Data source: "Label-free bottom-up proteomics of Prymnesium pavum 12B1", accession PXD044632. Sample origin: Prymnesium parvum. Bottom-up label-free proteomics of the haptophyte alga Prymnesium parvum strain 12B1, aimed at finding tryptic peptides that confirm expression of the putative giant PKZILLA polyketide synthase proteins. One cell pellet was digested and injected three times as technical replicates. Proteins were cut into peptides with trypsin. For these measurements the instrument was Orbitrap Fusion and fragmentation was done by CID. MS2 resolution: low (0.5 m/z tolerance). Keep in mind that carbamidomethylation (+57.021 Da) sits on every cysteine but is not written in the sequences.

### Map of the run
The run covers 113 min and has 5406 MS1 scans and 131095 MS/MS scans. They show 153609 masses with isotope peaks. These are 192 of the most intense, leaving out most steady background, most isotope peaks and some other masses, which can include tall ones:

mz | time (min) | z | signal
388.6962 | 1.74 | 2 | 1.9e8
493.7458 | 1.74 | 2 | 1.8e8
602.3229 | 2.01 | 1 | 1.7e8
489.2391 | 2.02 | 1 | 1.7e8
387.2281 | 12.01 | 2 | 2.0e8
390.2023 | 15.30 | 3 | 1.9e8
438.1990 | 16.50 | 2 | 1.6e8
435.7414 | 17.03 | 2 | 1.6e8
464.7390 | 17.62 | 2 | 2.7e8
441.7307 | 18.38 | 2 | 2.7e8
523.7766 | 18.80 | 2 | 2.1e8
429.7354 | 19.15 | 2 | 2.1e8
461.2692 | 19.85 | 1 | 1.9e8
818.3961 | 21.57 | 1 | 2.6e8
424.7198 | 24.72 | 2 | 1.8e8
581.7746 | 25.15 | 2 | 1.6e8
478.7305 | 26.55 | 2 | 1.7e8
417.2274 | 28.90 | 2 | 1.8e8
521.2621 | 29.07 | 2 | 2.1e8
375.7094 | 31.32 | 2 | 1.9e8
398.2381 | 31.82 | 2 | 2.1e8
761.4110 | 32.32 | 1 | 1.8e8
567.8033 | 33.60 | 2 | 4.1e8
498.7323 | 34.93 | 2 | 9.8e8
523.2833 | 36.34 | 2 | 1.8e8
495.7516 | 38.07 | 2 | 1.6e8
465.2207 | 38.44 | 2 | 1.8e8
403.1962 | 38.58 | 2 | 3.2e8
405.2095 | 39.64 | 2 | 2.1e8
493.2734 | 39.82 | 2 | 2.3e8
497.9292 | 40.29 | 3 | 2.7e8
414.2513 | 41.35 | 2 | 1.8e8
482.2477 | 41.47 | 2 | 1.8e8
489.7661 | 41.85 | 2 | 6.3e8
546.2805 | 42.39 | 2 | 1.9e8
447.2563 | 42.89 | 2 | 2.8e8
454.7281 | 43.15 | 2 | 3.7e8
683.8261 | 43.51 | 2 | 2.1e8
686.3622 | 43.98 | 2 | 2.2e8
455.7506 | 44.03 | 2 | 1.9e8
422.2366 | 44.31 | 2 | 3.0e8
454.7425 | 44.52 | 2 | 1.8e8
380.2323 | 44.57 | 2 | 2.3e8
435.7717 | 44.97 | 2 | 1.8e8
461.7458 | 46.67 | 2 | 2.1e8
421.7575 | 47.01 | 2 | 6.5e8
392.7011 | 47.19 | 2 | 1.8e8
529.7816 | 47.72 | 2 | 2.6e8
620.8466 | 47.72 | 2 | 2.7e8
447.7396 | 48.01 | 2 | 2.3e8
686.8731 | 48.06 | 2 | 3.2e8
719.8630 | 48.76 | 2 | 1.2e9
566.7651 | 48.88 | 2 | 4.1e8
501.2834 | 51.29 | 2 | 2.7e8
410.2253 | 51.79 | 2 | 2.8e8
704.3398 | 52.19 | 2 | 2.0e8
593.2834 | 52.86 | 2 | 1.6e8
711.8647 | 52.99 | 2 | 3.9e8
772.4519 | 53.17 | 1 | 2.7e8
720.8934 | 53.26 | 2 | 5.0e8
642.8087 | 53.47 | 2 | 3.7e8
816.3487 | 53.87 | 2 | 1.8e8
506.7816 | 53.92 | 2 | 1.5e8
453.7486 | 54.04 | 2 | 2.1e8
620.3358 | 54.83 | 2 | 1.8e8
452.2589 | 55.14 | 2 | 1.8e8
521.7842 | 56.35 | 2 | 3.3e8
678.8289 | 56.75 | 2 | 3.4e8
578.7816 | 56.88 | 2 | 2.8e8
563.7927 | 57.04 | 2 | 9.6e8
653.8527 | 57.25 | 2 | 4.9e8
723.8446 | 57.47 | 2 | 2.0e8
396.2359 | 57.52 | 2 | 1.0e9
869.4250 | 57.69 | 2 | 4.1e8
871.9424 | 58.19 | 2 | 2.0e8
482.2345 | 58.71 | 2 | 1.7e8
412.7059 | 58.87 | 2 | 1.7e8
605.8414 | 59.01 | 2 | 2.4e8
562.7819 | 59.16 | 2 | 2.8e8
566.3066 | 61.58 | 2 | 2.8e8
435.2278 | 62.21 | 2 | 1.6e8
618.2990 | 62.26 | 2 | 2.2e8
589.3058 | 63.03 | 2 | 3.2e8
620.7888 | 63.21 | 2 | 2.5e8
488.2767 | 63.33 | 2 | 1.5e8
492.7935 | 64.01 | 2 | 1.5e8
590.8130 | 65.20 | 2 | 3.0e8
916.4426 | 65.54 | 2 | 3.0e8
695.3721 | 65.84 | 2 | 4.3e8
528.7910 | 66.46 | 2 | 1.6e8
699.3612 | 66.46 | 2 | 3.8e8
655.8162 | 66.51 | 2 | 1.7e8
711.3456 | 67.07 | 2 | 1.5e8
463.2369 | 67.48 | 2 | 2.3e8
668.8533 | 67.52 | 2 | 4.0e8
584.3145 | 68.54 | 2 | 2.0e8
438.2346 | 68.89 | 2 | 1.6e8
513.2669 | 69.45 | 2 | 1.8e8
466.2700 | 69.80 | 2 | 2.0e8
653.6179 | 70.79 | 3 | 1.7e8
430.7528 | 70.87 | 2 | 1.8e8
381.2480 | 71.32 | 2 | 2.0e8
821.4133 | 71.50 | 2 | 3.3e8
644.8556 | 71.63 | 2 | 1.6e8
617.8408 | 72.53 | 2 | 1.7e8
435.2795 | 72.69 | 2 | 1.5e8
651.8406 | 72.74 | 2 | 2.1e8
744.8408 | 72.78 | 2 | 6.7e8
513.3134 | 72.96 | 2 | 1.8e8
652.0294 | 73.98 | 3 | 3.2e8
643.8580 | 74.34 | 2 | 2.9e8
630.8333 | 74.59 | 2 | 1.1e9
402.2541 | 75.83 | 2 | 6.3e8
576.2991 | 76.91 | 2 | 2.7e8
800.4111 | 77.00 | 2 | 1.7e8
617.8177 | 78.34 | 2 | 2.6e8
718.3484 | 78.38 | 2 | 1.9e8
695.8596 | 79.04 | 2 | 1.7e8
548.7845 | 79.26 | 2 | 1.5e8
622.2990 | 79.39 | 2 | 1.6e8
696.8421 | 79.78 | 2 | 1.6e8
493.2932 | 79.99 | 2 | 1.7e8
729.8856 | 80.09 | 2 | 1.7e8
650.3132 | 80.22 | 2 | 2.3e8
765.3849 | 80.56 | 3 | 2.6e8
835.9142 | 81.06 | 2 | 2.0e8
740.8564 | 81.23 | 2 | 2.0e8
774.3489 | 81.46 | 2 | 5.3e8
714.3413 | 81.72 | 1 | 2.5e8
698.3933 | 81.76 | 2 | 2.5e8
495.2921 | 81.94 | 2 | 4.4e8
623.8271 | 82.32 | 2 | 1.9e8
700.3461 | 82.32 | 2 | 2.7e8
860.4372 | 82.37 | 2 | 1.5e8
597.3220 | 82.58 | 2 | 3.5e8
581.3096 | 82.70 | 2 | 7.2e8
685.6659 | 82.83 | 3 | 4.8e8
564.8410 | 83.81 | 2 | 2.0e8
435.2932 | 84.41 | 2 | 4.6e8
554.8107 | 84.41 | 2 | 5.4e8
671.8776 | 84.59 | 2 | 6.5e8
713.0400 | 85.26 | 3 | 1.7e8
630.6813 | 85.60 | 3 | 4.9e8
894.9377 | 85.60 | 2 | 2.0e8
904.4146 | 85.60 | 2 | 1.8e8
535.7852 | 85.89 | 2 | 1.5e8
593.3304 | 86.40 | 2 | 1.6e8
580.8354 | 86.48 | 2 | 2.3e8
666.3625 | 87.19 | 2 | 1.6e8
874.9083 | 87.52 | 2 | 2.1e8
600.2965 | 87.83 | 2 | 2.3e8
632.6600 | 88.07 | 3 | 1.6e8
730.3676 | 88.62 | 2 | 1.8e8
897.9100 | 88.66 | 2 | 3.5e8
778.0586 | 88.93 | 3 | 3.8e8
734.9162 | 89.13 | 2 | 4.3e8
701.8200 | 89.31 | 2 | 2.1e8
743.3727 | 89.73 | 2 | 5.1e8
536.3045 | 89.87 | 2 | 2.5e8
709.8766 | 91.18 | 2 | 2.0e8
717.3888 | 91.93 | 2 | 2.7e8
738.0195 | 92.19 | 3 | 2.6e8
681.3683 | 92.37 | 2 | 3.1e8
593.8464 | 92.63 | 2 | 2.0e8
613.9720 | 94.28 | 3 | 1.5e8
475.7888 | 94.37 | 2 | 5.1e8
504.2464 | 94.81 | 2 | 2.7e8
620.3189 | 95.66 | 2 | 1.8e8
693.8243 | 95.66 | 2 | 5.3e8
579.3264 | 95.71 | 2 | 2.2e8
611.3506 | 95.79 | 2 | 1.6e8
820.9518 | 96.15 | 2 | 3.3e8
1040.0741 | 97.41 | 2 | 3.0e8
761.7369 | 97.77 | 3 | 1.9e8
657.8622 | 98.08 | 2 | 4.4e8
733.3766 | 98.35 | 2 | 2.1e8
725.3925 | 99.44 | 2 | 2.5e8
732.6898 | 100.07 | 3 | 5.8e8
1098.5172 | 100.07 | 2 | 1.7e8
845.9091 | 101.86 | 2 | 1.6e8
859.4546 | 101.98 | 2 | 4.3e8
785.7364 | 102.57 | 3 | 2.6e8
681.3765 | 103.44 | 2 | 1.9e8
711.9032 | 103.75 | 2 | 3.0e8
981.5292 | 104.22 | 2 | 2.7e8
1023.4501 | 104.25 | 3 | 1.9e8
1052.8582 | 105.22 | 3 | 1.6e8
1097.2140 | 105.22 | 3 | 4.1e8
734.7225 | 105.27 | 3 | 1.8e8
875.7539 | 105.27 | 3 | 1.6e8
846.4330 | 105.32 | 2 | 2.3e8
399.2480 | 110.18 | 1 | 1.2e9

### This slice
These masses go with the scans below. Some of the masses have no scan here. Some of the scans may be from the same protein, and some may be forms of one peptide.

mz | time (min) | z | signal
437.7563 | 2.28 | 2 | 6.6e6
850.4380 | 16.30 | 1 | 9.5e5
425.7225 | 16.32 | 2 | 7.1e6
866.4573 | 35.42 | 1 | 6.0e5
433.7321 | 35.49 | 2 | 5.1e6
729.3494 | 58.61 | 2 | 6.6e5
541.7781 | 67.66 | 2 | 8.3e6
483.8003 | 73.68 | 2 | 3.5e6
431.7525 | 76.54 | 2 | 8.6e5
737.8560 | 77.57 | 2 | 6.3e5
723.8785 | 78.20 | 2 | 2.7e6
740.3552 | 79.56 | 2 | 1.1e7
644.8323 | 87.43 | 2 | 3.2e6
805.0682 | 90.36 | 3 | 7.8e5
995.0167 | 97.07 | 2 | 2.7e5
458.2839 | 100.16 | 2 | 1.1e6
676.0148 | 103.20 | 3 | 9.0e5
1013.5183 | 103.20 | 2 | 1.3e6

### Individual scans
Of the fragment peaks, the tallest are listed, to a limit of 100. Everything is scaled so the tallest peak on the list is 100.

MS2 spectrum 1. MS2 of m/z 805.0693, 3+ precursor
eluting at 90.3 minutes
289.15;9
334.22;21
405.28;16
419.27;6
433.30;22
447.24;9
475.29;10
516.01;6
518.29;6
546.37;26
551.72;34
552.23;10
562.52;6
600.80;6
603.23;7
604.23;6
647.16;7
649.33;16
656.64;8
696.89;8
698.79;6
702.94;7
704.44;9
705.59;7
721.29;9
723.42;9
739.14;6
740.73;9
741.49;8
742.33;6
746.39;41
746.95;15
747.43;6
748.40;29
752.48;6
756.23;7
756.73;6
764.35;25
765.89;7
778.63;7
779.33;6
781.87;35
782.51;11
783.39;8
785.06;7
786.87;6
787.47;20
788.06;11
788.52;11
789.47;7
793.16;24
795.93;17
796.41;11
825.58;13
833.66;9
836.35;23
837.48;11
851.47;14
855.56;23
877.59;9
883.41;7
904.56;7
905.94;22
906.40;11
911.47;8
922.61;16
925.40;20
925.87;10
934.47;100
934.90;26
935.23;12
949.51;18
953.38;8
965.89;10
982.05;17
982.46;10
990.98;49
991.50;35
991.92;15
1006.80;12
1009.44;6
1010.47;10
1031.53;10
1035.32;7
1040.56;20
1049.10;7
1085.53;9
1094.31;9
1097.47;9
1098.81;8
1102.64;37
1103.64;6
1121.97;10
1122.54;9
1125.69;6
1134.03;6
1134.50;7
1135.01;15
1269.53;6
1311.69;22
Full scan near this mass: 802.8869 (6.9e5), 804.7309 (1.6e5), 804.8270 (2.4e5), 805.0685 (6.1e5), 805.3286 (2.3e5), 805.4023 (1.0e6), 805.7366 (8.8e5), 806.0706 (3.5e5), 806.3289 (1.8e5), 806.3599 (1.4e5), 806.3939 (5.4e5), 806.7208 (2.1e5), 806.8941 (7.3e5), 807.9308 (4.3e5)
Call: VAYVIGTFAGHPAVM(ox)GSM(ox)NAFLK (prob. 98%)
Protein: Glutamate-1-semialdehyde 2,1-aminomutase (AB1Y20_022570, A0AB34JHJ5)
What each peak is:
ion	m/z
y8	883.41
y11^2	600.80
y12^2	649.33
y14^2	746.39
y15^2	781.87
y16^2	855.56
y17^2	905.94
y18^2	934.47
y19^2	990.98
y20^2	1040.56
y21^2	1121.97
b3	334.22
b4	433.30
b5	546.37
b6	603.23
b7	704.44
b8	851.47
b9	922.61
b15^2	765.89
b18^2	911.47
b22^2	1134.03
b9-H2O	904.56

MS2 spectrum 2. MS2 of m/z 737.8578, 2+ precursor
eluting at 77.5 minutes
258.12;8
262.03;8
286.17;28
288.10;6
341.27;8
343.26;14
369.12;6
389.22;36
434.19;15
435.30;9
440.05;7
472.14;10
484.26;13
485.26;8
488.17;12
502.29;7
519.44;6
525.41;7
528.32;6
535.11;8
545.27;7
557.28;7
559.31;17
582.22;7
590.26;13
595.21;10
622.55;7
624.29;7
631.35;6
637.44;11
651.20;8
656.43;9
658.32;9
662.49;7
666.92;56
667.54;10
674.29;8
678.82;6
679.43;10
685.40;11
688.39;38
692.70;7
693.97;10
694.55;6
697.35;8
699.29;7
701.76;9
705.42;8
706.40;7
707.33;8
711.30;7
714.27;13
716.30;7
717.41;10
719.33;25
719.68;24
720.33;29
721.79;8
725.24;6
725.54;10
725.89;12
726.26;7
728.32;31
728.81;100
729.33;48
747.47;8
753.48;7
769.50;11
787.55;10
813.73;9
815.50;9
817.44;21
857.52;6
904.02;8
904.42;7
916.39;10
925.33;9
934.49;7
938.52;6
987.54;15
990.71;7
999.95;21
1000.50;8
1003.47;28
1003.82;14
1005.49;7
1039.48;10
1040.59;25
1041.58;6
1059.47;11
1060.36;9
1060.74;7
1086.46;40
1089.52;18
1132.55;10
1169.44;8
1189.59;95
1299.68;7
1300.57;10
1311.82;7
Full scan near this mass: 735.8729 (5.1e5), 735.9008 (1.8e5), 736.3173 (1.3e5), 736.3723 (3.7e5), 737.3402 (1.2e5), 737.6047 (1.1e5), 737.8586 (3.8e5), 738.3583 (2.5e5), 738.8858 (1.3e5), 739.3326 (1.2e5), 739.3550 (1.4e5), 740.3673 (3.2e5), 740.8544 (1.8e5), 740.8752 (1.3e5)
Call: VWGEGEEEAVTLR (prob. 99%)
Protein: UBA domain-containing protein (AB1Y20_000112, A0AB34K7I9)
What each peak is:
ion	m/z
y2	288.10
y3	389.22
y5	559.31
y6	688.39
y7	817.44
y9	1003.47
y9^2	502.29
y10	1132.55
y11	1189.59
b2	286.17
b3	343.26
b4	472.14
b6	658.32
b8	916.39
b9	987.54
b10	1086.46
b12	1300.57
b11-H2O	1169.44
a2	258.12
prec-H2O^2	728.81

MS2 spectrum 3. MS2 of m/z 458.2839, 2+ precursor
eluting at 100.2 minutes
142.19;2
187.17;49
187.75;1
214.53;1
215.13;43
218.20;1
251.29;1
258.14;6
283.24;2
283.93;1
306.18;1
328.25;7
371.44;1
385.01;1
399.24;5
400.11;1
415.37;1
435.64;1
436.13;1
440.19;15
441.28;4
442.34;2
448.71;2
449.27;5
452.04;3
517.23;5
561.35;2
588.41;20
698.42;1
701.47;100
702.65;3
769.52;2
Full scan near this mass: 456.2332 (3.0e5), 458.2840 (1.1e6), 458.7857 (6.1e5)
Call: TLLAWLAK (prob. 99%)
Protein: Cyclopropane-fatty-acyl-phospholipid synthase (AB1Y20_011398, A0AB34ILR9)
What each peak is:
ion	m/z
y2	218.20
y4	517.23
y5	588.41
y6	701.47
b2	215.13
b3	328.25
b4	399.24
b6	698.42
b7	769.52
a2	187.17
prec-H2O^2	449.27
b4 isotope	400.11
y6 isotope	702.65

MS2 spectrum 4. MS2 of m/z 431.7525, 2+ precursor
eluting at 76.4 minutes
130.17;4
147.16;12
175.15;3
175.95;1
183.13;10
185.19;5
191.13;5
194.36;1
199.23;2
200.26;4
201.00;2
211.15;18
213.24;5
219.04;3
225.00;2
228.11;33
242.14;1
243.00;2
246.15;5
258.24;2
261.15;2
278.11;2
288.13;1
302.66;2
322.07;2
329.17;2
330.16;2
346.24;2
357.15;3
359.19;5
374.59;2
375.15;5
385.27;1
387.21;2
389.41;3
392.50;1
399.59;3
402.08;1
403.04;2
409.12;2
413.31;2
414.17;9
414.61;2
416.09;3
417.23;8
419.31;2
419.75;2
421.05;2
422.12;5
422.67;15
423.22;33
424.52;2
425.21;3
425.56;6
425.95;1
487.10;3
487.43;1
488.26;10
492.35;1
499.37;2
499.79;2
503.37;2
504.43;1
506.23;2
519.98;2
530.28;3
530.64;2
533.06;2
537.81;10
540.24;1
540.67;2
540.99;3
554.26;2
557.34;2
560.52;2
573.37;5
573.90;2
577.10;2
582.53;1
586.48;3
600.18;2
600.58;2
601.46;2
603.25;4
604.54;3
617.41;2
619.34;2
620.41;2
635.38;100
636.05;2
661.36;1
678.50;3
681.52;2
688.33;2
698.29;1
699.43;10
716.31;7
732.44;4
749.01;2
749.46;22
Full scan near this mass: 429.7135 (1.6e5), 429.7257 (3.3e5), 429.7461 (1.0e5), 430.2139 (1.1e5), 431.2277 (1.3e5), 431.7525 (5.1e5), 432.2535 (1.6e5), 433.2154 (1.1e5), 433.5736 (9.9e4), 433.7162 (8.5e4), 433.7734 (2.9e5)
Call: LNFELVK (prob. 99%)
Protein: Beta-galactosidase (AB1Y20_000750, A0AB34K5P6)
What each peak is:
ion	m/z
y1	147.16
y2	246.15
y3	359.19
y4	488.26
y5	635.38
y6	749.46
b2	228.11
b3	375.15
b6	716.31
b2-NH3	211.15
b3-H2O	357.15
b6-NH3	699.43
prec-H2O^2	422.67

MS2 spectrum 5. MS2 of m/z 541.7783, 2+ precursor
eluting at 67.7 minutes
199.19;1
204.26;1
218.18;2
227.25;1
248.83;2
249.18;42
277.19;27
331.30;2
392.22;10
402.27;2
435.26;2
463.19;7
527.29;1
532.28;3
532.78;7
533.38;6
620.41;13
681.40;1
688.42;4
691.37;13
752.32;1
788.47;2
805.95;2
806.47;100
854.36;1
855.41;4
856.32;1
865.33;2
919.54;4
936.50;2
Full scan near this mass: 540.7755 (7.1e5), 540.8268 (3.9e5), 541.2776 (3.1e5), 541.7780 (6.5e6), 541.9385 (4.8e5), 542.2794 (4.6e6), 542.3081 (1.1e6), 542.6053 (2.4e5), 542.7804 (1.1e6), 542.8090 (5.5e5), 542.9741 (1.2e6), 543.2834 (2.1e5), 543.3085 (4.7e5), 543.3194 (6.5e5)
Call: YLDASMALAK (prob. 99%)
Protein: Glutamate-1-semialdehyde 2,1-aminomutase (AB1Y20_022570, A0AB34JHJ5)
What each peak is:
ion	m/z
y2	218.18
y3	331.30
y4	402.27
y5	533.38
y6	620.41
y7	691.37
y8	806.47
y9	919.54
b2	277.19
b3	392.22
b4	463.19
b7	752.32
b9	936.50
y8-H2O	788.47
b5-H2O	532.28
a2	249.18
prec-H2O^2	532.78

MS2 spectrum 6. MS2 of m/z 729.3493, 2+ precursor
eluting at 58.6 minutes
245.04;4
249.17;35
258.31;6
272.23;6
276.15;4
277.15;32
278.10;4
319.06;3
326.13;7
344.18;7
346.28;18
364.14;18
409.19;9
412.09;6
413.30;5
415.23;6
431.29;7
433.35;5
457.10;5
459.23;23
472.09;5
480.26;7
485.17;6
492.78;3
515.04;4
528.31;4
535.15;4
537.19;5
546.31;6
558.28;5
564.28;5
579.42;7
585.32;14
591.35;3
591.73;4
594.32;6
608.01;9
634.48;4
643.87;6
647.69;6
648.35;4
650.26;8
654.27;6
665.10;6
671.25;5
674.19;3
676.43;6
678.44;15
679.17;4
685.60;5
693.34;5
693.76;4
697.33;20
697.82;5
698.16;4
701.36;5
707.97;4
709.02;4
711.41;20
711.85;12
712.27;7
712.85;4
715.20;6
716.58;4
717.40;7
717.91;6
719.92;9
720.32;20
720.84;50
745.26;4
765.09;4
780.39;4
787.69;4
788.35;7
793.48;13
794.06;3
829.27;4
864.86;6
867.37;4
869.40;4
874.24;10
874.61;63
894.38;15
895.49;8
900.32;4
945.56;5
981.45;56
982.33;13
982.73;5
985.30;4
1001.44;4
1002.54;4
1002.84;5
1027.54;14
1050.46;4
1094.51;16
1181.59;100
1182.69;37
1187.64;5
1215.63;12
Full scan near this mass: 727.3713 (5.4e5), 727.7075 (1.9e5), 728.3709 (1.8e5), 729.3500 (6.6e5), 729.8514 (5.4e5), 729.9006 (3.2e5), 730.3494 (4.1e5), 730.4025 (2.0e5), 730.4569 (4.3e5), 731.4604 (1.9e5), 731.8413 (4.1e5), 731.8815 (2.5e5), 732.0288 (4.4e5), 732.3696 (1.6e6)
Call: YISISTDSESVEK (prob. 99%)
Protein: G-protein coupled receptors family 3 profile domain-containing protein (AB1Y20_013424, A0AB34IIP4)
What each peak is:
ion	m/z
y2	276.15
y5	591.35
y6	678.44
y7	793.48
y8	894.38
y9	981.45
y10	1094.51
y11	1181.59
b2	277.15
b3	364.14
b5	564.28
b7	780.39
b8	867.37
b3-H2O	346.28
b4-H2O	459.23
b5-H2O	546.31
a2	249.17
prec-H2O^2	720.84
y8 isotope	895.49
y9 isotope	982.33
y11 isotope	1182.69

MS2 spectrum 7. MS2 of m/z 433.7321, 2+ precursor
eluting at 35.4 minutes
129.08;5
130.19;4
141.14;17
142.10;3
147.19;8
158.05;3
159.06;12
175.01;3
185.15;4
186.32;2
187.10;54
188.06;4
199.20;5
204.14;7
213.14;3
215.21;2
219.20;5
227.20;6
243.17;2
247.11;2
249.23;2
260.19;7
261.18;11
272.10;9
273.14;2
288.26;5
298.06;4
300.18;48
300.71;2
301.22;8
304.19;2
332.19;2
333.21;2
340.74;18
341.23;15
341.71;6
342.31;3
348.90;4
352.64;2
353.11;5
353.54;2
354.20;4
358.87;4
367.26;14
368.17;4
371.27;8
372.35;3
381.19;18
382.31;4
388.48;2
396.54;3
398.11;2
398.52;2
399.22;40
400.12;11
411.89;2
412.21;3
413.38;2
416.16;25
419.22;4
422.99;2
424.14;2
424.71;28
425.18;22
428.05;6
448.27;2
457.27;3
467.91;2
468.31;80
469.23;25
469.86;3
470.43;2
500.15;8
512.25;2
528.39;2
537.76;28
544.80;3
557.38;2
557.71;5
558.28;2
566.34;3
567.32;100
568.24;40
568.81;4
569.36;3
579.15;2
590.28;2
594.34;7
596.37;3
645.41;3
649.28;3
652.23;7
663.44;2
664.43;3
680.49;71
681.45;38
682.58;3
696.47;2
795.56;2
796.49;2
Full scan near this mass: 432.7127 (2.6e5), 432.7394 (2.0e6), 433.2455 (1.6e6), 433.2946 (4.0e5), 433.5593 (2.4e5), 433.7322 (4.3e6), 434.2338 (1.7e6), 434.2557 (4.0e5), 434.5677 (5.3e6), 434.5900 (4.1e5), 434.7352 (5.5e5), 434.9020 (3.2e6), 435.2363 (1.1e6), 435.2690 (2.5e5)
Call: ADIVTYGK (prob. 99%)
Protein: Glutamate-1-semialdehyde 2,1-aminomutase (AB1Y20_022570, A0AB34JHJ5)
What each peak is:
ion	m/z
y1	147.19
y2	204.14
y3	367.26
y4	468.31
y5	567.32
y6	680.49
y6^2	340.74
b2	187.10
b3	300.18
b4	399.22
b5	500.15
b4-H2O	381.19
b6-H2O	645.41
a2	159.06
a3	272.10
prec-H2O^2	424.71
y3 isotope	368.17
b4-H2O isotope	382.31
b4 isotope	400.12
y4 isotope	469.23
y5 isotope	568.24
y6 isotope	681.45

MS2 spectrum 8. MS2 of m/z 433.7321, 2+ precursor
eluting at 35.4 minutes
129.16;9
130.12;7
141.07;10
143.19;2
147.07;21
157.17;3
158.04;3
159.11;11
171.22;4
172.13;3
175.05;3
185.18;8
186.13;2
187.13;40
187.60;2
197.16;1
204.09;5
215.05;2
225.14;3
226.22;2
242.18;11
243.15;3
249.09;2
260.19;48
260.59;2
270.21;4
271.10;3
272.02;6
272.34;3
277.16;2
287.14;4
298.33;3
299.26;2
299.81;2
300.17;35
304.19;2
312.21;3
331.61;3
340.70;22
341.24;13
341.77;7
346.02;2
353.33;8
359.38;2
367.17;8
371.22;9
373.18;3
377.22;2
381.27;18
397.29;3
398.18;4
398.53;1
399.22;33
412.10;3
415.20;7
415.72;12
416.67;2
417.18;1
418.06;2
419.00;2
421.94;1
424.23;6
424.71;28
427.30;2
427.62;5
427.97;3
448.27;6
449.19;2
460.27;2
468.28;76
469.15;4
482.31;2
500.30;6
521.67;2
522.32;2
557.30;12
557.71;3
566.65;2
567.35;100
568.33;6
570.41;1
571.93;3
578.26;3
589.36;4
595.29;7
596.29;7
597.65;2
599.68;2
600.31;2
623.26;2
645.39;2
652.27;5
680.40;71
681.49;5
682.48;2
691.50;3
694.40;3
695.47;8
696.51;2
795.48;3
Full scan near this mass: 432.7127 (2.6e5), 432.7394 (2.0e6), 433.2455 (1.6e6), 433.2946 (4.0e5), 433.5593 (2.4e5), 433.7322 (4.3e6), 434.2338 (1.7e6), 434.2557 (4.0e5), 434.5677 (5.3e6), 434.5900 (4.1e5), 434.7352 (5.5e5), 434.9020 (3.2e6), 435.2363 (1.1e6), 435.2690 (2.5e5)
The same precursor as scan 7 and at about the same time. The peaks in common include that scan's b5, y1, y2, y3, y4, y5, y6 and y6^2.
Call: ADIVTYGK (prob. 99%)
Protein: Glutamate-1-semialdehyde 2,1-aminomutase (AB1Y20_022570, A0AB34JHJ5)
What each peak is:
ion	m/z
y1	147.07
y2	204.09
y3	367.17
y4	468.28
y5	567.35
y6	680.40
y6^2	340.70
y7	795.48
b2	187.13
b3	300.17
b4	399.22
b5	500.30
y1-H2O	129.16
b4-H2O	381.27
a2	159.11
a4	371.22
prec-H2O^2	424.71
y4 isotope	469.15
y5 isotope	568.33
y6 isotope	681.49

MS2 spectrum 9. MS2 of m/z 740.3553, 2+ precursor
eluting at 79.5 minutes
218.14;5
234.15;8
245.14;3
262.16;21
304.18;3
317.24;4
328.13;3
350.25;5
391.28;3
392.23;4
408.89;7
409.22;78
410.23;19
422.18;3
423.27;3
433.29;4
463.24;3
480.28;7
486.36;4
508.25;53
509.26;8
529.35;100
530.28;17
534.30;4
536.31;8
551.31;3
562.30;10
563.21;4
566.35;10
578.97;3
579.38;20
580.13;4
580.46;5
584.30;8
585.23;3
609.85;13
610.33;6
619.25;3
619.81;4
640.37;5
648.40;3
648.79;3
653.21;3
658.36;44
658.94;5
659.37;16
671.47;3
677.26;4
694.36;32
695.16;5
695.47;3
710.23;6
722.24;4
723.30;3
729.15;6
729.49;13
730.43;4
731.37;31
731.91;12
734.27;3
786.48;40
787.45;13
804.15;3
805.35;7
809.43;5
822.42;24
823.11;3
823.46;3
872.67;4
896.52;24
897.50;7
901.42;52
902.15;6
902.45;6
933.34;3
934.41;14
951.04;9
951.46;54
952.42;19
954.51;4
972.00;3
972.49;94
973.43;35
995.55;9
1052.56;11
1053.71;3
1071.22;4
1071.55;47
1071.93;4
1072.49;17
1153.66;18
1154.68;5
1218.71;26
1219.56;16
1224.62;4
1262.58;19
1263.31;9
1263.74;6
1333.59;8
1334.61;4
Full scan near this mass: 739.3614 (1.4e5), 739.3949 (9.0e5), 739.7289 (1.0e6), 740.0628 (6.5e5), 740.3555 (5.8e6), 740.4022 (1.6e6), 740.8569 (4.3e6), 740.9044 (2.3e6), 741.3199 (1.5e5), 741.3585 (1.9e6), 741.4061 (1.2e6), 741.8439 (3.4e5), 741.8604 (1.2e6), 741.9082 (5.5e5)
Call: NFFVADGAEPDVAK (prob. 99%)
Protein: Glutamate-1-semialdehyde 2,1-aminomutase (AB1Y20_022570, A0AB34JHJ5)
What each peak is:
ion	m/z
y2	218.14
y3	317.24
y5	529.35
y6	658.36
y7	729.49
y8	786.48
y9	901.42
y10	972.49
y11	1071.55
y11^2	536.31
y12	1218.71
y12^2	609.85
b2	262.16
b3	409.22
b4	508.25
b5	579.38
b6	694.36
b8	822.42
b9	951.46
b12	1262.58
b13	1333.59
y6-H2O	640.37
y10-H2O	954.51
b2-NH3	245.14
b3-H2O	391.28
b3-NH3	392.23
b5-NH3	562.30
b6-NH3	677.26
b7-NH3	734.27
b8-NH3	805.35
b9-NH3	934.41
a2	234.15
a4	480.28
a5	551.31
prec-H2O^2	731.37
b3 isotope	410.23
b4 isotope	509.26
y5 isotope	530.28
b5-NH3 isotope	563.21
y7 isotope	730.43
y8 isotope	787.45
b9 isotope	952.42
y10 isotope	973.43
y12 isotope	1219.56
b13 isotope	1334.61

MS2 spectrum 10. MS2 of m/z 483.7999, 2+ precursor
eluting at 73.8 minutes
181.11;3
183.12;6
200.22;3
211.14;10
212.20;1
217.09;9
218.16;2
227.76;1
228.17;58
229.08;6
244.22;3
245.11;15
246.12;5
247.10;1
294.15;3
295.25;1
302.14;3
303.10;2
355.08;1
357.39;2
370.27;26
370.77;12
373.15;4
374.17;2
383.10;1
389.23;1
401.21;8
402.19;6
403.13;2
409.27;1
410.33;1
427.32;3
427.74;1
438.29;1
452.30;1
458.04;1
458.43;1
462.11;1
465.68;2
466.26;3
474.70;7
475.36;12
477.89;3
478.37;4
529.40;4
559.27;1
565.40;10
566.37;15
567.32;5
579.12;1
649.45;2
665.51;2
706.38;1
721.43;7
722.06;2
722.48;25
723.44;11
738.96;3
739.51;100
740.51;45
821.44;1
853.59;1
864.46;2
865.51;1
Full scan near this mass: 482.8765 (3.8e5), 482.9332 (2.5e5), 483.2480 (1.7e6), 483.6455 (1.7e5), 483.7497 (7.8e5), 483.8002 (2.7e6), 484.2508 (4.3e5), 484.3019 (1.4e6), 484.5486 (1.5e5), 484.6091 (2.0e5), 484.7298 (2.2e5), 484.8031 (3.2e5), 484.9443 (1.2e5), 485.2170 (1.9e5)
Call: INPLATLPK (prob. 99%)
Protein: Cytochrome b561 bacterial/Ni-hydrogenase domain-containing protein (AB1Y20_003938, A0AB34J589)
What each peak is:
ion	m/z
y2	244.22
y5	529.40
y7	739.51
y7^2	370.27
y8^2	427.32
b2	228.17
y7-H2O	721.43
y7-NH3	722.48
b2-NH3	211.14
a2	200.22
y7 isotope	740.51

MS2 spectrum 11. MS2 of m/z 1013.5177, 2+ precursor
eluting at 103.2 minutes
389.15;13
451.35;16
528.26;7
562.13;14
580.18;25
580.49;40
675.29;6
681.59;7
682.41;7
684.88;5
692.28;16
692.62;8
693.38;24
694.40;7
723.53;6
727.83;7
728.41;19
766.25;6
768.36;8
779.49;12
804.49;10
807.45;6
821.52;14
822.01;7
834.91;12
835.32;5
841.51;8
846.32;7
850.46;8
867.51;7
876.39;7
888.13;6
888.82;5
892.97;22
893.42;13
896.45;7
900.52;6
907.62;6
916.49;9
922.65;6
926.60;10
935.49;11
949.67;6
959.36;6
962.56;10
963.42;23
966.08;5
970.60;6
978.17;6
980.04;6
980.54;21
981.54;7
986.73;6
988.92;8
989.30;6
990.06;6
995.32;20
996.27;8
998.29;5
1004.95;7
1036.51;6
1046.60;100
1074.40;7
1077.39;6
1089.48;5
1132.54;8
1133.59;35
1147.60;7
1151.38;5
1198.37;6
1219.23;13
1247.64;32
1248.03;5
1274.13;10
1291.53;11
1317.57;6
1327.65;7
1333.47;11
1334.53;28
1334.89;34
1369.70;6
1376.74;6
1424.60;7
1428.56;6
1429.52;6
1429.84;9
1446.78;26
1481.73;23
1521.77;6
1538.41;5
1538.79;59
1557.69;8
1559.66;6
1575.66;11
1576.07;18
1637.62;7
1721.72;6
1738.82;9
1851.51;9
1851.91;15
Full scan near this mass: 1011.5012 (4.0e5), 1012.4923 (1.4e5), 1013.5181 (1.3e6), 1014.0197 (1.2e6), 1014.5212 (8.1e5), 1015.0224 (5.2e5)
Call: LQFVGFSNSPQQIEYIR (prob. 99%)
Protein: Cyclopropane-fatty-acyl-phospholipid synthase (AB1Y20_011398, A0AB34ILR9)
What each peak is:
ion	m/z
y3	451.35
y4	580.49
y5	693.38
y6	821.52
y7	949.67
y8	1046.60
y9	1133.59
y10	1247.64
y11	1334.89
y12	1481.73
y13	1538.79
y15^2	892.97
b3	389.15
b6	692.28
b7	779.49
b8	893.42
b9	980.54
b10	1077.39
b12	1333.47
b13	1446.78
b14	1575.66
b15	1738.82
b16	1851.91
y6-NH3	804.49
y11-NH3	1317.57
y13-NH3	1521.77
b5-NH3	528.26
b8-NH3	876.39
b9-H2O	962.56
b9-NH3	963.42
b13-NH3	1429.84
b14-H2O	1557.69
b15-NH3	1721.72
y5 isotope	694.40
b9 isotope	981.54

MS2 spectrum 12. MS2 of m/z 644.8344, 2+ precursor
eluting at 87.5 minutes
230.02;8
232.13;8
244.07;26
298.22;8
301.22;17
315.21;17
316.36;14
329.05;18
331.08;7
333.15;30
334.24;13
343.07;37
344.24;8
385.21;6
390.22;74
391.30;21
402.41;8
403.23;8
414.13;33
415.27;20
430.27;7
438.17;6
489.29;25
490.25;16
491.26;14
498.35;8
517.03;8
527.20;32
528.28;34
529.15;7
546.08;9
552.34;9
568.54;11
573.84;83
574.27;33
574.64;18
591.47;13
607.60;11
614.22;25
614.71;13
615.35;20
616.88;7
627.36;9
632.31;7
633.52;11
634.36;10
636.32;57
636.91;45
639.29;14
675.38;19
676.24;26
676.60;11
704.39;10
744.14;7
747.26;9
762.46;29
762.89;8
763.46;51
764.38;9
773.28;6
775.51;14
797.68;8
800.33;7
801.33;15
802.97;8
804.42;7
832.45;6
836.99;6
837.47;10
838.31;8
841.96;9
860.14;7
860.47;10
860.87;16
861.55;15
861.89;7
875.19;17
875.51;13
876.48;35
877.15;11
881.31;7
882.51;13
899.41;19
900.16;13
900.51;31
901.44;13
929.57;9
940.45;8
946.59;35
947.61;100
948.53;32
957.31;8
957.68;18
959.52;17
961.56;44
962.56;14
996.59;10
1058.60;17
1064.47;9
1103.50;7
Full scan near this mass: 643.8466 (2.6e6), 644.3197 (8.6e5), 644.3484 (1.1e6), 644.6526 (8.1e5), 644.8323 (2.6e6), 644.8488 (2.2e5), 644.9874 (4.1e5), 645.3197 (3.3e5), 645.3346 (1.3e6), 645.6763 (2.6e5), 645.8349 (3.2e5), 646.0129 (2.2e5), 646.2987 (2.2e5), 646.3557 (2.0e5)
Call: DAGVALSWVGTGR (prob. 99%)
Protein: Glutamate-1-semialdehyde 2,1-aminomutase (AB1Y20_022570, A0AB34JHJ5)
What each peak is:
ion	m/z
y2	232.13
y3	333.15
y4	390.22
y5	489.29
y6	675.38
y7	762.46
y8	875.51
y8^2	438.17
y9	946.59
b3	244.07
b4	343.07
b5	414.13
b6	527.20
b7	614.22
b8	800.33
b9	899.41
b9-H2O	881.31
a4 or y3-H2O	315.21
y4 isotope	391.30

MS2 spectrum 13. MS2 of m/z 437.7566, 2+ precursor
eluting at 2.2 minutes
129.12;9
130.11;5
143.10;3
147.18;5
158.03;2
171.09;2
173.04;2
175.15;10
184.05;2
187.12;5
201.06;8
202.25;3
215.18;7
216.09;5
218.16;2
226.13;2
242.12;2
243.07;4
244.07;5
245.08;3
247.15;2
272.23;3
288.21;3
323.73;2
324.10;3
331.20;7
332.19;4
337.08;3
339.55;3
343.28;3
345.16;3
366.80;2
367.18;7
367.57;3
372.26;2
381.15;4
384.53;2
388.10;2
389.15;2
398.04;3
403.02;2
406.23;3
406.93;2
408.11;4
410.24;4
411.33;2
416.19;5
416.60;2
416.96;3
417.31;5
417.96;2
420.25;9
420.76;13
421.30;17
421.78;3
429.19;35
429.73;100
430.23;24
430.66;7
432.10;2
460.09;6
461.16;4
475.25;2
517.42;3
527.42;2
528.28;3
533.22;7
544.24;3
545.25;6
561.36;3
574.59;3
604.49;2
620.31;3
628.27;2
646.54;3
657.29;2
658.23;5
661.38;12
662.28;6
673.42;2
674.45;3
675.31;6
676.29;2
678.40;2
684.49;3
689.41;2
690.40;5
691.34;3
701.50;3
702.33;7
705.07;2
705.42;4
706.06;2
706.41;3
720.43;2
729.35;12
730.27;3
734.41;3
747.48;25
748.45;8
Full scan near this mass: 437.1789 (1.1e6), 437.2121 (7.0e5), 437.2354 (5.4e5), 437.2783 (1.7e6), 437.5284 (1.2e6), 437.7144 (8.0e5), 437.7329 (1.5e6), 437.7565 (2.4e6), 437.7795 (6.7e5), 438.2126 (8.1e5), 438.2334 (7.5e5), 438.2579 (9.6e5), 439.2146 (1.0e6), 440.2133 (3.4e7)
Call: not identified

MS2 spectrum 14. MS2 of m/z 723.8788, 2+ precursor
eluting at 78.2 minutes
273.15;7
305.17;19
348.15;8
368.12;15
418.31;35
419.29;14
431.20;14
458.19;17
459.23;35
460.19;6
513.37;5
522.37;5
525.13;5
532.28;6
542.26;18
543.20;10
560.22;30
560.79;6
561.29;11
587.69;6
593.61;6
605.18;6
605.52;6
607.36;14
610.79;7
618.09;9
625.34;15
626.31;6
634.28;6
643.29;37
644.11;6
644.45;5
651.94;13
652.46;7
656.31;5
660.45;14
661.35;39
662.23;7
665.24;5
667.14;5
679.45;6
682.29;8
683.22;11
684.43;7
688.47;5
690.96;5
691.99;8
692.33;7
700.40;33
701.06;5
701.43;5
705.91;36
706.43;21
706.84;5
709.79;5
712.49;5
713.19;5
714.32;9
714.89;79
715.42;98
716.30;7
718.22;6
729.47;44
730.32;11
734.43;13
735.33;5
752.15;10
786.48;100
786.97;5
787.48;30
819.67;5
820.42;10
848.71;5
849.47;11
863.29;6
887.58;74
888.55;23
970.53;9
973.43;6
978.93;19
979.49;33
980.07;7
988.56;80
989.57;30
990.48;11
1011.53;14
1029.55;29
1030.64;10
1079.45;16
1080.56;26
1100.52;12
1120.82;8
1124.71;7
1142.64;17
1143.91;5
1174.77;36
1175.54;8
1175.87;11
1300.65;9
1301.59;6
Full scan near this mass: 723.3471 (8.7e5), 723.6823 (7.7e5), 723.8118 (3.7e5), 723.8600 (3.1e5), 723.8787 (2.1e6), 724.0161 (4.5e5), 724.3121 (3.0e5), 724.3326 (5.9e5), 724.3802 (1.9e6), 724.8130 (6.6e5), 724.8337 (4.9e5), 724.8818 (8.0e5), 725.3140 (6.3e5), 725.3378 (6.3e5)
Call: GSQWTTGPTILGTK (prob. 99%)
Protein: Cytochrome b561 bacterial/Ni-hydrogenase domain-containing protein (AB1Y20_003938, A0AB34J589)
What each peak is:
ion	m/z
y3	305.17
y4	418.31
y7	729.47
y8	786.48
y9	887.58
y10	988.56
y11	1174.77
y12^2	651.94
b3	273.15
b4	459.23
b5	560.22
b6	661.35
b7	718.22
b10	1029.55
b11	1142.64
b13	1300.65
y5-H2O	513.37
y7-NH3	712.49
b5-H2O	542.26
b6-H2O	643.29
b7-H2O	700.40
b10-H2O	1011.53
a4	431.20
a5	532.28
prec-H2O^2	714.89
b4 isotope	460.19
b6-H2O isotope	644.11
b6 isotope	662.23
y7 isotope	730.32
y9 isotope	888.55
y10 isotope	989.57
b10 isotope	1030.64
b13 isotope	1301.59

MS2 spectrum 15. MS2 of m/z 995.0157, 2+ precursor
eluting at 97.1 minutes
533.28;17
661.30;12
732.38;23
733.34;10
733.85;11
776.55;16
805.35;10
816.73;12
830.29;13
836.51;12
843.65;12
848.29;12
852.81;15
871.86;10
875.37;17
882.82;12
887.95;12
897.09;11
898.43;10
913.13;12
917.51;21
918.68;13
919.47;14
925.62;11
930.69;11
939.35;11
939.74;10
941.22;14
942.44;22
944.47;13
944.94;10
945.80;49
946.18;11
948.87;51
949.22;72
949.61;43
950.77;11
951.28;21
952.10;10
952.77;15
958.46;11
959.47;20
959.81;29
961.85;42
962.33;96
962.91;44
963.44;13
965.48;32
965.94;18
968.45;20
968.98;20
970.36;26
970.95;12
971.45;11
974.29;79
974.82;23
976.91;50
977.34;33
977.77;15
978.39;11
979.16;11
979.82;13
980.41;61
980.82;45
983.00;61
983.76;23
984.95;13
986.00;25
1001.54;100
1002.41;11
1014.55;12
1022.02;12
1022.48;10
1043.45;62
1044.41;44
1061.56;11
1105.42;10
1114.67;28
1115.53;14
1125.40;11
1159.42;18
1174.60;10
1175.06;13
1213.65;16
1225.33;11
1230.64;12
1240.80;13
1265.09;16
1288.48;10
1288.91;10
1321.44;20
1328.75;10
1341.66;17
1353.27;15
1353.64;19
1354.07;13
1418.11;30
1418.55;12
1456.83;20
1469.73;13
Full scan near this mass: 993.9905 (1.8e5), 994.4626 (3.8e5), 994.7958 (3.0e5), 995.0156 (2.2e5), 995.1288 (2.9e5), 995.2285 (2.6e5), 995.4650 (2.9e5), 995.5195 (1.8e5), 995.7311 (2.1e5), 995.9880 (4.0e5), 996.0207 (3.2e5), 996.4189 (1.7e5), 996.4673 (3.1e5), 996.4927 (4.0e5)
Call: WVYAQQVLPTAAGAPGGFR (prob. 90%)
Protein: Prenyltransferase alpha-alpha toroid domain-containing protein (AB1Y20_000867, A0AB34K7W7)
What each peak is:
ion	m/z
y5	533.28
y7	661.30
y8	732.38
y11	1001.54
y12	1114.67
y13	1213.65
y14	1341.66
y15	1469.73
b6	776.55
b7	875.37
b12	1328.75
b14	1456.83
prec-H2O^2	986.00
y8 isotope	733.34
y11 isotope	1002.41
y12 isotope	1115.53

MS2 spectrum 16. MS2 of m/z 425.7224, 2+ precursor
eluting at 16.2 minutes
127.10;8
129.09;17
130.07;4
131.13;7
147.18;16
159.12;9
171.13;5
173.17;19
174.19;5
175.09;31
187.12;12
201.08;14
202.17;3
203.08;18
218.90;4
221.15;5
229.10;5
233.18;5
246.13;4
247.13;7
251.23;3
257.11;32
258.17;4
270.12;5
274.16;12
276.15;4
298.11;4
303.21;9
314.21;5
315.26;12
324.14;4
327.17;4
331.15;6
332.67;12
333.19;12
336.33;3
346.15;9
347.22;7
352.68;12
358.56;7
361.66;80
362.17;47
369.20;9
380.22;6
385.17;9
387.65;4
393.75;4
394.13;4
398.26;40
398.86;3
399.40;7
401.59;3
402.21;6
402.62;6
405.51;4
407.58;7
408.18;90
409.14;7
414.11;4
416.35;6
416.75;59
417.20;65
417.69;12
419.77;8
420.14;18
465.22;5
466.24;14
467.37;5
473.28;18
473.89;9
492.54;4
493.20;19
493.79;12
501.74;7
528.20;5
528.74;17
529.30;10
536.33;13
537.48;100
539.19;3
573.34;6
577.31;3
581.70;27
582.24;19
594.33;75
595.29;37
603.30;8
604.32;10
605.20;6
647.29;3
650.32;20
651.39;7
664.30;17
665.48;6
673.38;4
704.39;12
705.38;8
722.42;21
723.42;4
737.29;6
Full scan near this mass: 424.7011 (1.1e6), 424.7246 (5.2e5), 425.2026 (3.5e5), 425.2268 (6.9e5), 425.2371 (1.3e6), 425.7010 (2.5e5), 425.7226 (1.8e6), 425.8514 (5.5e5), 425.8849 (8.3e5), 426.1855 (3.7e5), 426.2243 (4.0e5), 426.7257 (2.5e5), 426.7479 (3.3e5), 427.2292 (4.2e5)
Call: GAQGAYGVK (prob. 99%)
Protein: Glutamate-1-semialdehyde 2,1-aminomutase (AB1Y20_022570, A0AB34JHJ5)
What each peak is:
ion	m/z
y1	147.18
y2	246.13
y3	303.21
y4	466.24
y5	537.48
y6	594.33
y7	722.42
y7^2	361.66
b2	129.09
b3	257.11
b4	314.21
b5	385.17
b8	704.39
prec-H2O^2	417.20
y4 isotope	467.37
y6 isotope	595.29
y7 isotope	723.42

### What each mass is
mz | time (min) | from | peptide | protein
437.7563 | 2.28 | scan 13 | no label | -
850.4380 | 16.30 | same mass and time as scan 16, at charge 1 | GAQGAYGVK | Glutamate-1-semialdehyde 2,1-aminomutase (A0AB34JHJ5)
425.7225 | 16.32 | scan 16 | GAQGAYGVK | Glutamate-1-semialdehyde 2,1-aminomutase (A0AB34JHJ5)
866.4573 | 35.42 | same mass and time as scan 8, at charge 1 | ADIVTYGK | Glutamate-1-semialdehyde 2,1-aminomutase (A0AB34JHJ5)
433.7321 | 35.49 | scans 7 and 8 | ADIVTYGK | Glutamate-1-semialdehyde 2,1-aminomutase (A0AB34JHJ5)
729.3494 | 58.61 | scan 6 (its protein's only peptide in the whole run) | YISISTDSESVEK | G-protein coupled receptors family 3 profile domain-containing protein (A0AB34IIP4) (rests on one peptide)
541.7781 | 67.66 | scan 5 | YLDASMALAK | Glutamate-1-semialdehyde 2,1-aminomutase (A0AB34JHJ5)
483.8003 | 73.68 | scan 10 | INPLATLPK | Cytochrome b561 bacterial/Ni-hydrogenase domain-containing protein (A0AB34J589)
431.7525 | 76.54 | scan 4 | LNFELVK | Beta-galactosidase (A0AB34K5P6)
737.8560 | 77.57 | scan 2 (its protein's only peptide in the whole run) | VWGEGEEEAVTLR | UBA domain-containing protein (A0AB34K7I9) (rests on one peptide)
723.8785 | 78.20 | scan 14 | GSQWTTGPTILGTK | Cytochrome b561 bacterial/Ni-hydrogenase domain-containing protein (A0AB34J589)
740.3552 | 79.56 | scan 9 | NFFVADGAEPDVAK | Glutamate-1-semialdehyde 2,1-aminomutase (A0AB34JHJ5)
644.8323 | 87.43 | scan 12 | DAGVALSWVGTGR | Glutamate-1-semialdehyde 2,1-aminomutase (A0AB34JHJ5)
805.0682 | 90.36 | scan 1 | VAYVIGTFAGHPAVM(ox)GSM(ox)NAFLK | Glutamate-1-semialdehyde 2,1-aminomutase (A0AB34JHJ5)
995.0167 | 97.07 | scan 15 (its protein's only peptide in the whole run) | WVYAQQVLPTAAGAPGGFR | Prenyltransferase alpha-alpha toroid domain-containing protein (A0AB34K7W7) (rests on one peptide)
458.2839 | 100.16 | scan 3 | TLLAWLAK | Cyclopropane-fatty-acyl-phospholipid synthase (A0AB34ILR9)
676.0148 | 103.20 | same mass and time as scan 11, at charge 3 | LQFVGFSNSPQQIEYIR | Cyclopropane-fatty-acyl-phospholipid synthase (A0AB34ILR9)
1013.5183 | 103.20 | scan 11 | LQFVGFSNSPQQIEYIR | Cyclopropane-fatty-acyl-phospholipid synthase (A0AB34ILR9)

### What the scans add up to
- Scans 1, 5, 7, 8, 9, 12 and 16: 6 peptides of Glutamate-1-semialdehyde 2,1-aminomutase (AB1Y20_022570, A0AB34JHJ5). These scans cover residues 120-133, 185-194, 409-425, 454-476 and 541-553 of its 612 residues.
- Scans 3 and 11: 2 peptides of Cyclopropane-fatty-acyl-phospholipid synthase (AB1Y20_011398, A0AB34ILR9). These scans cover residues 144-160 and 289-296 of its 345 residues.
- Scans 10 and 14: 2 peptides of Cytochrome b561 bacterial/Ni-hydrogenase domain-containing protein (AB1Y20_003938, A0AB34J589). These scans cover residues 96-109 and 247-255 of its 255 residues.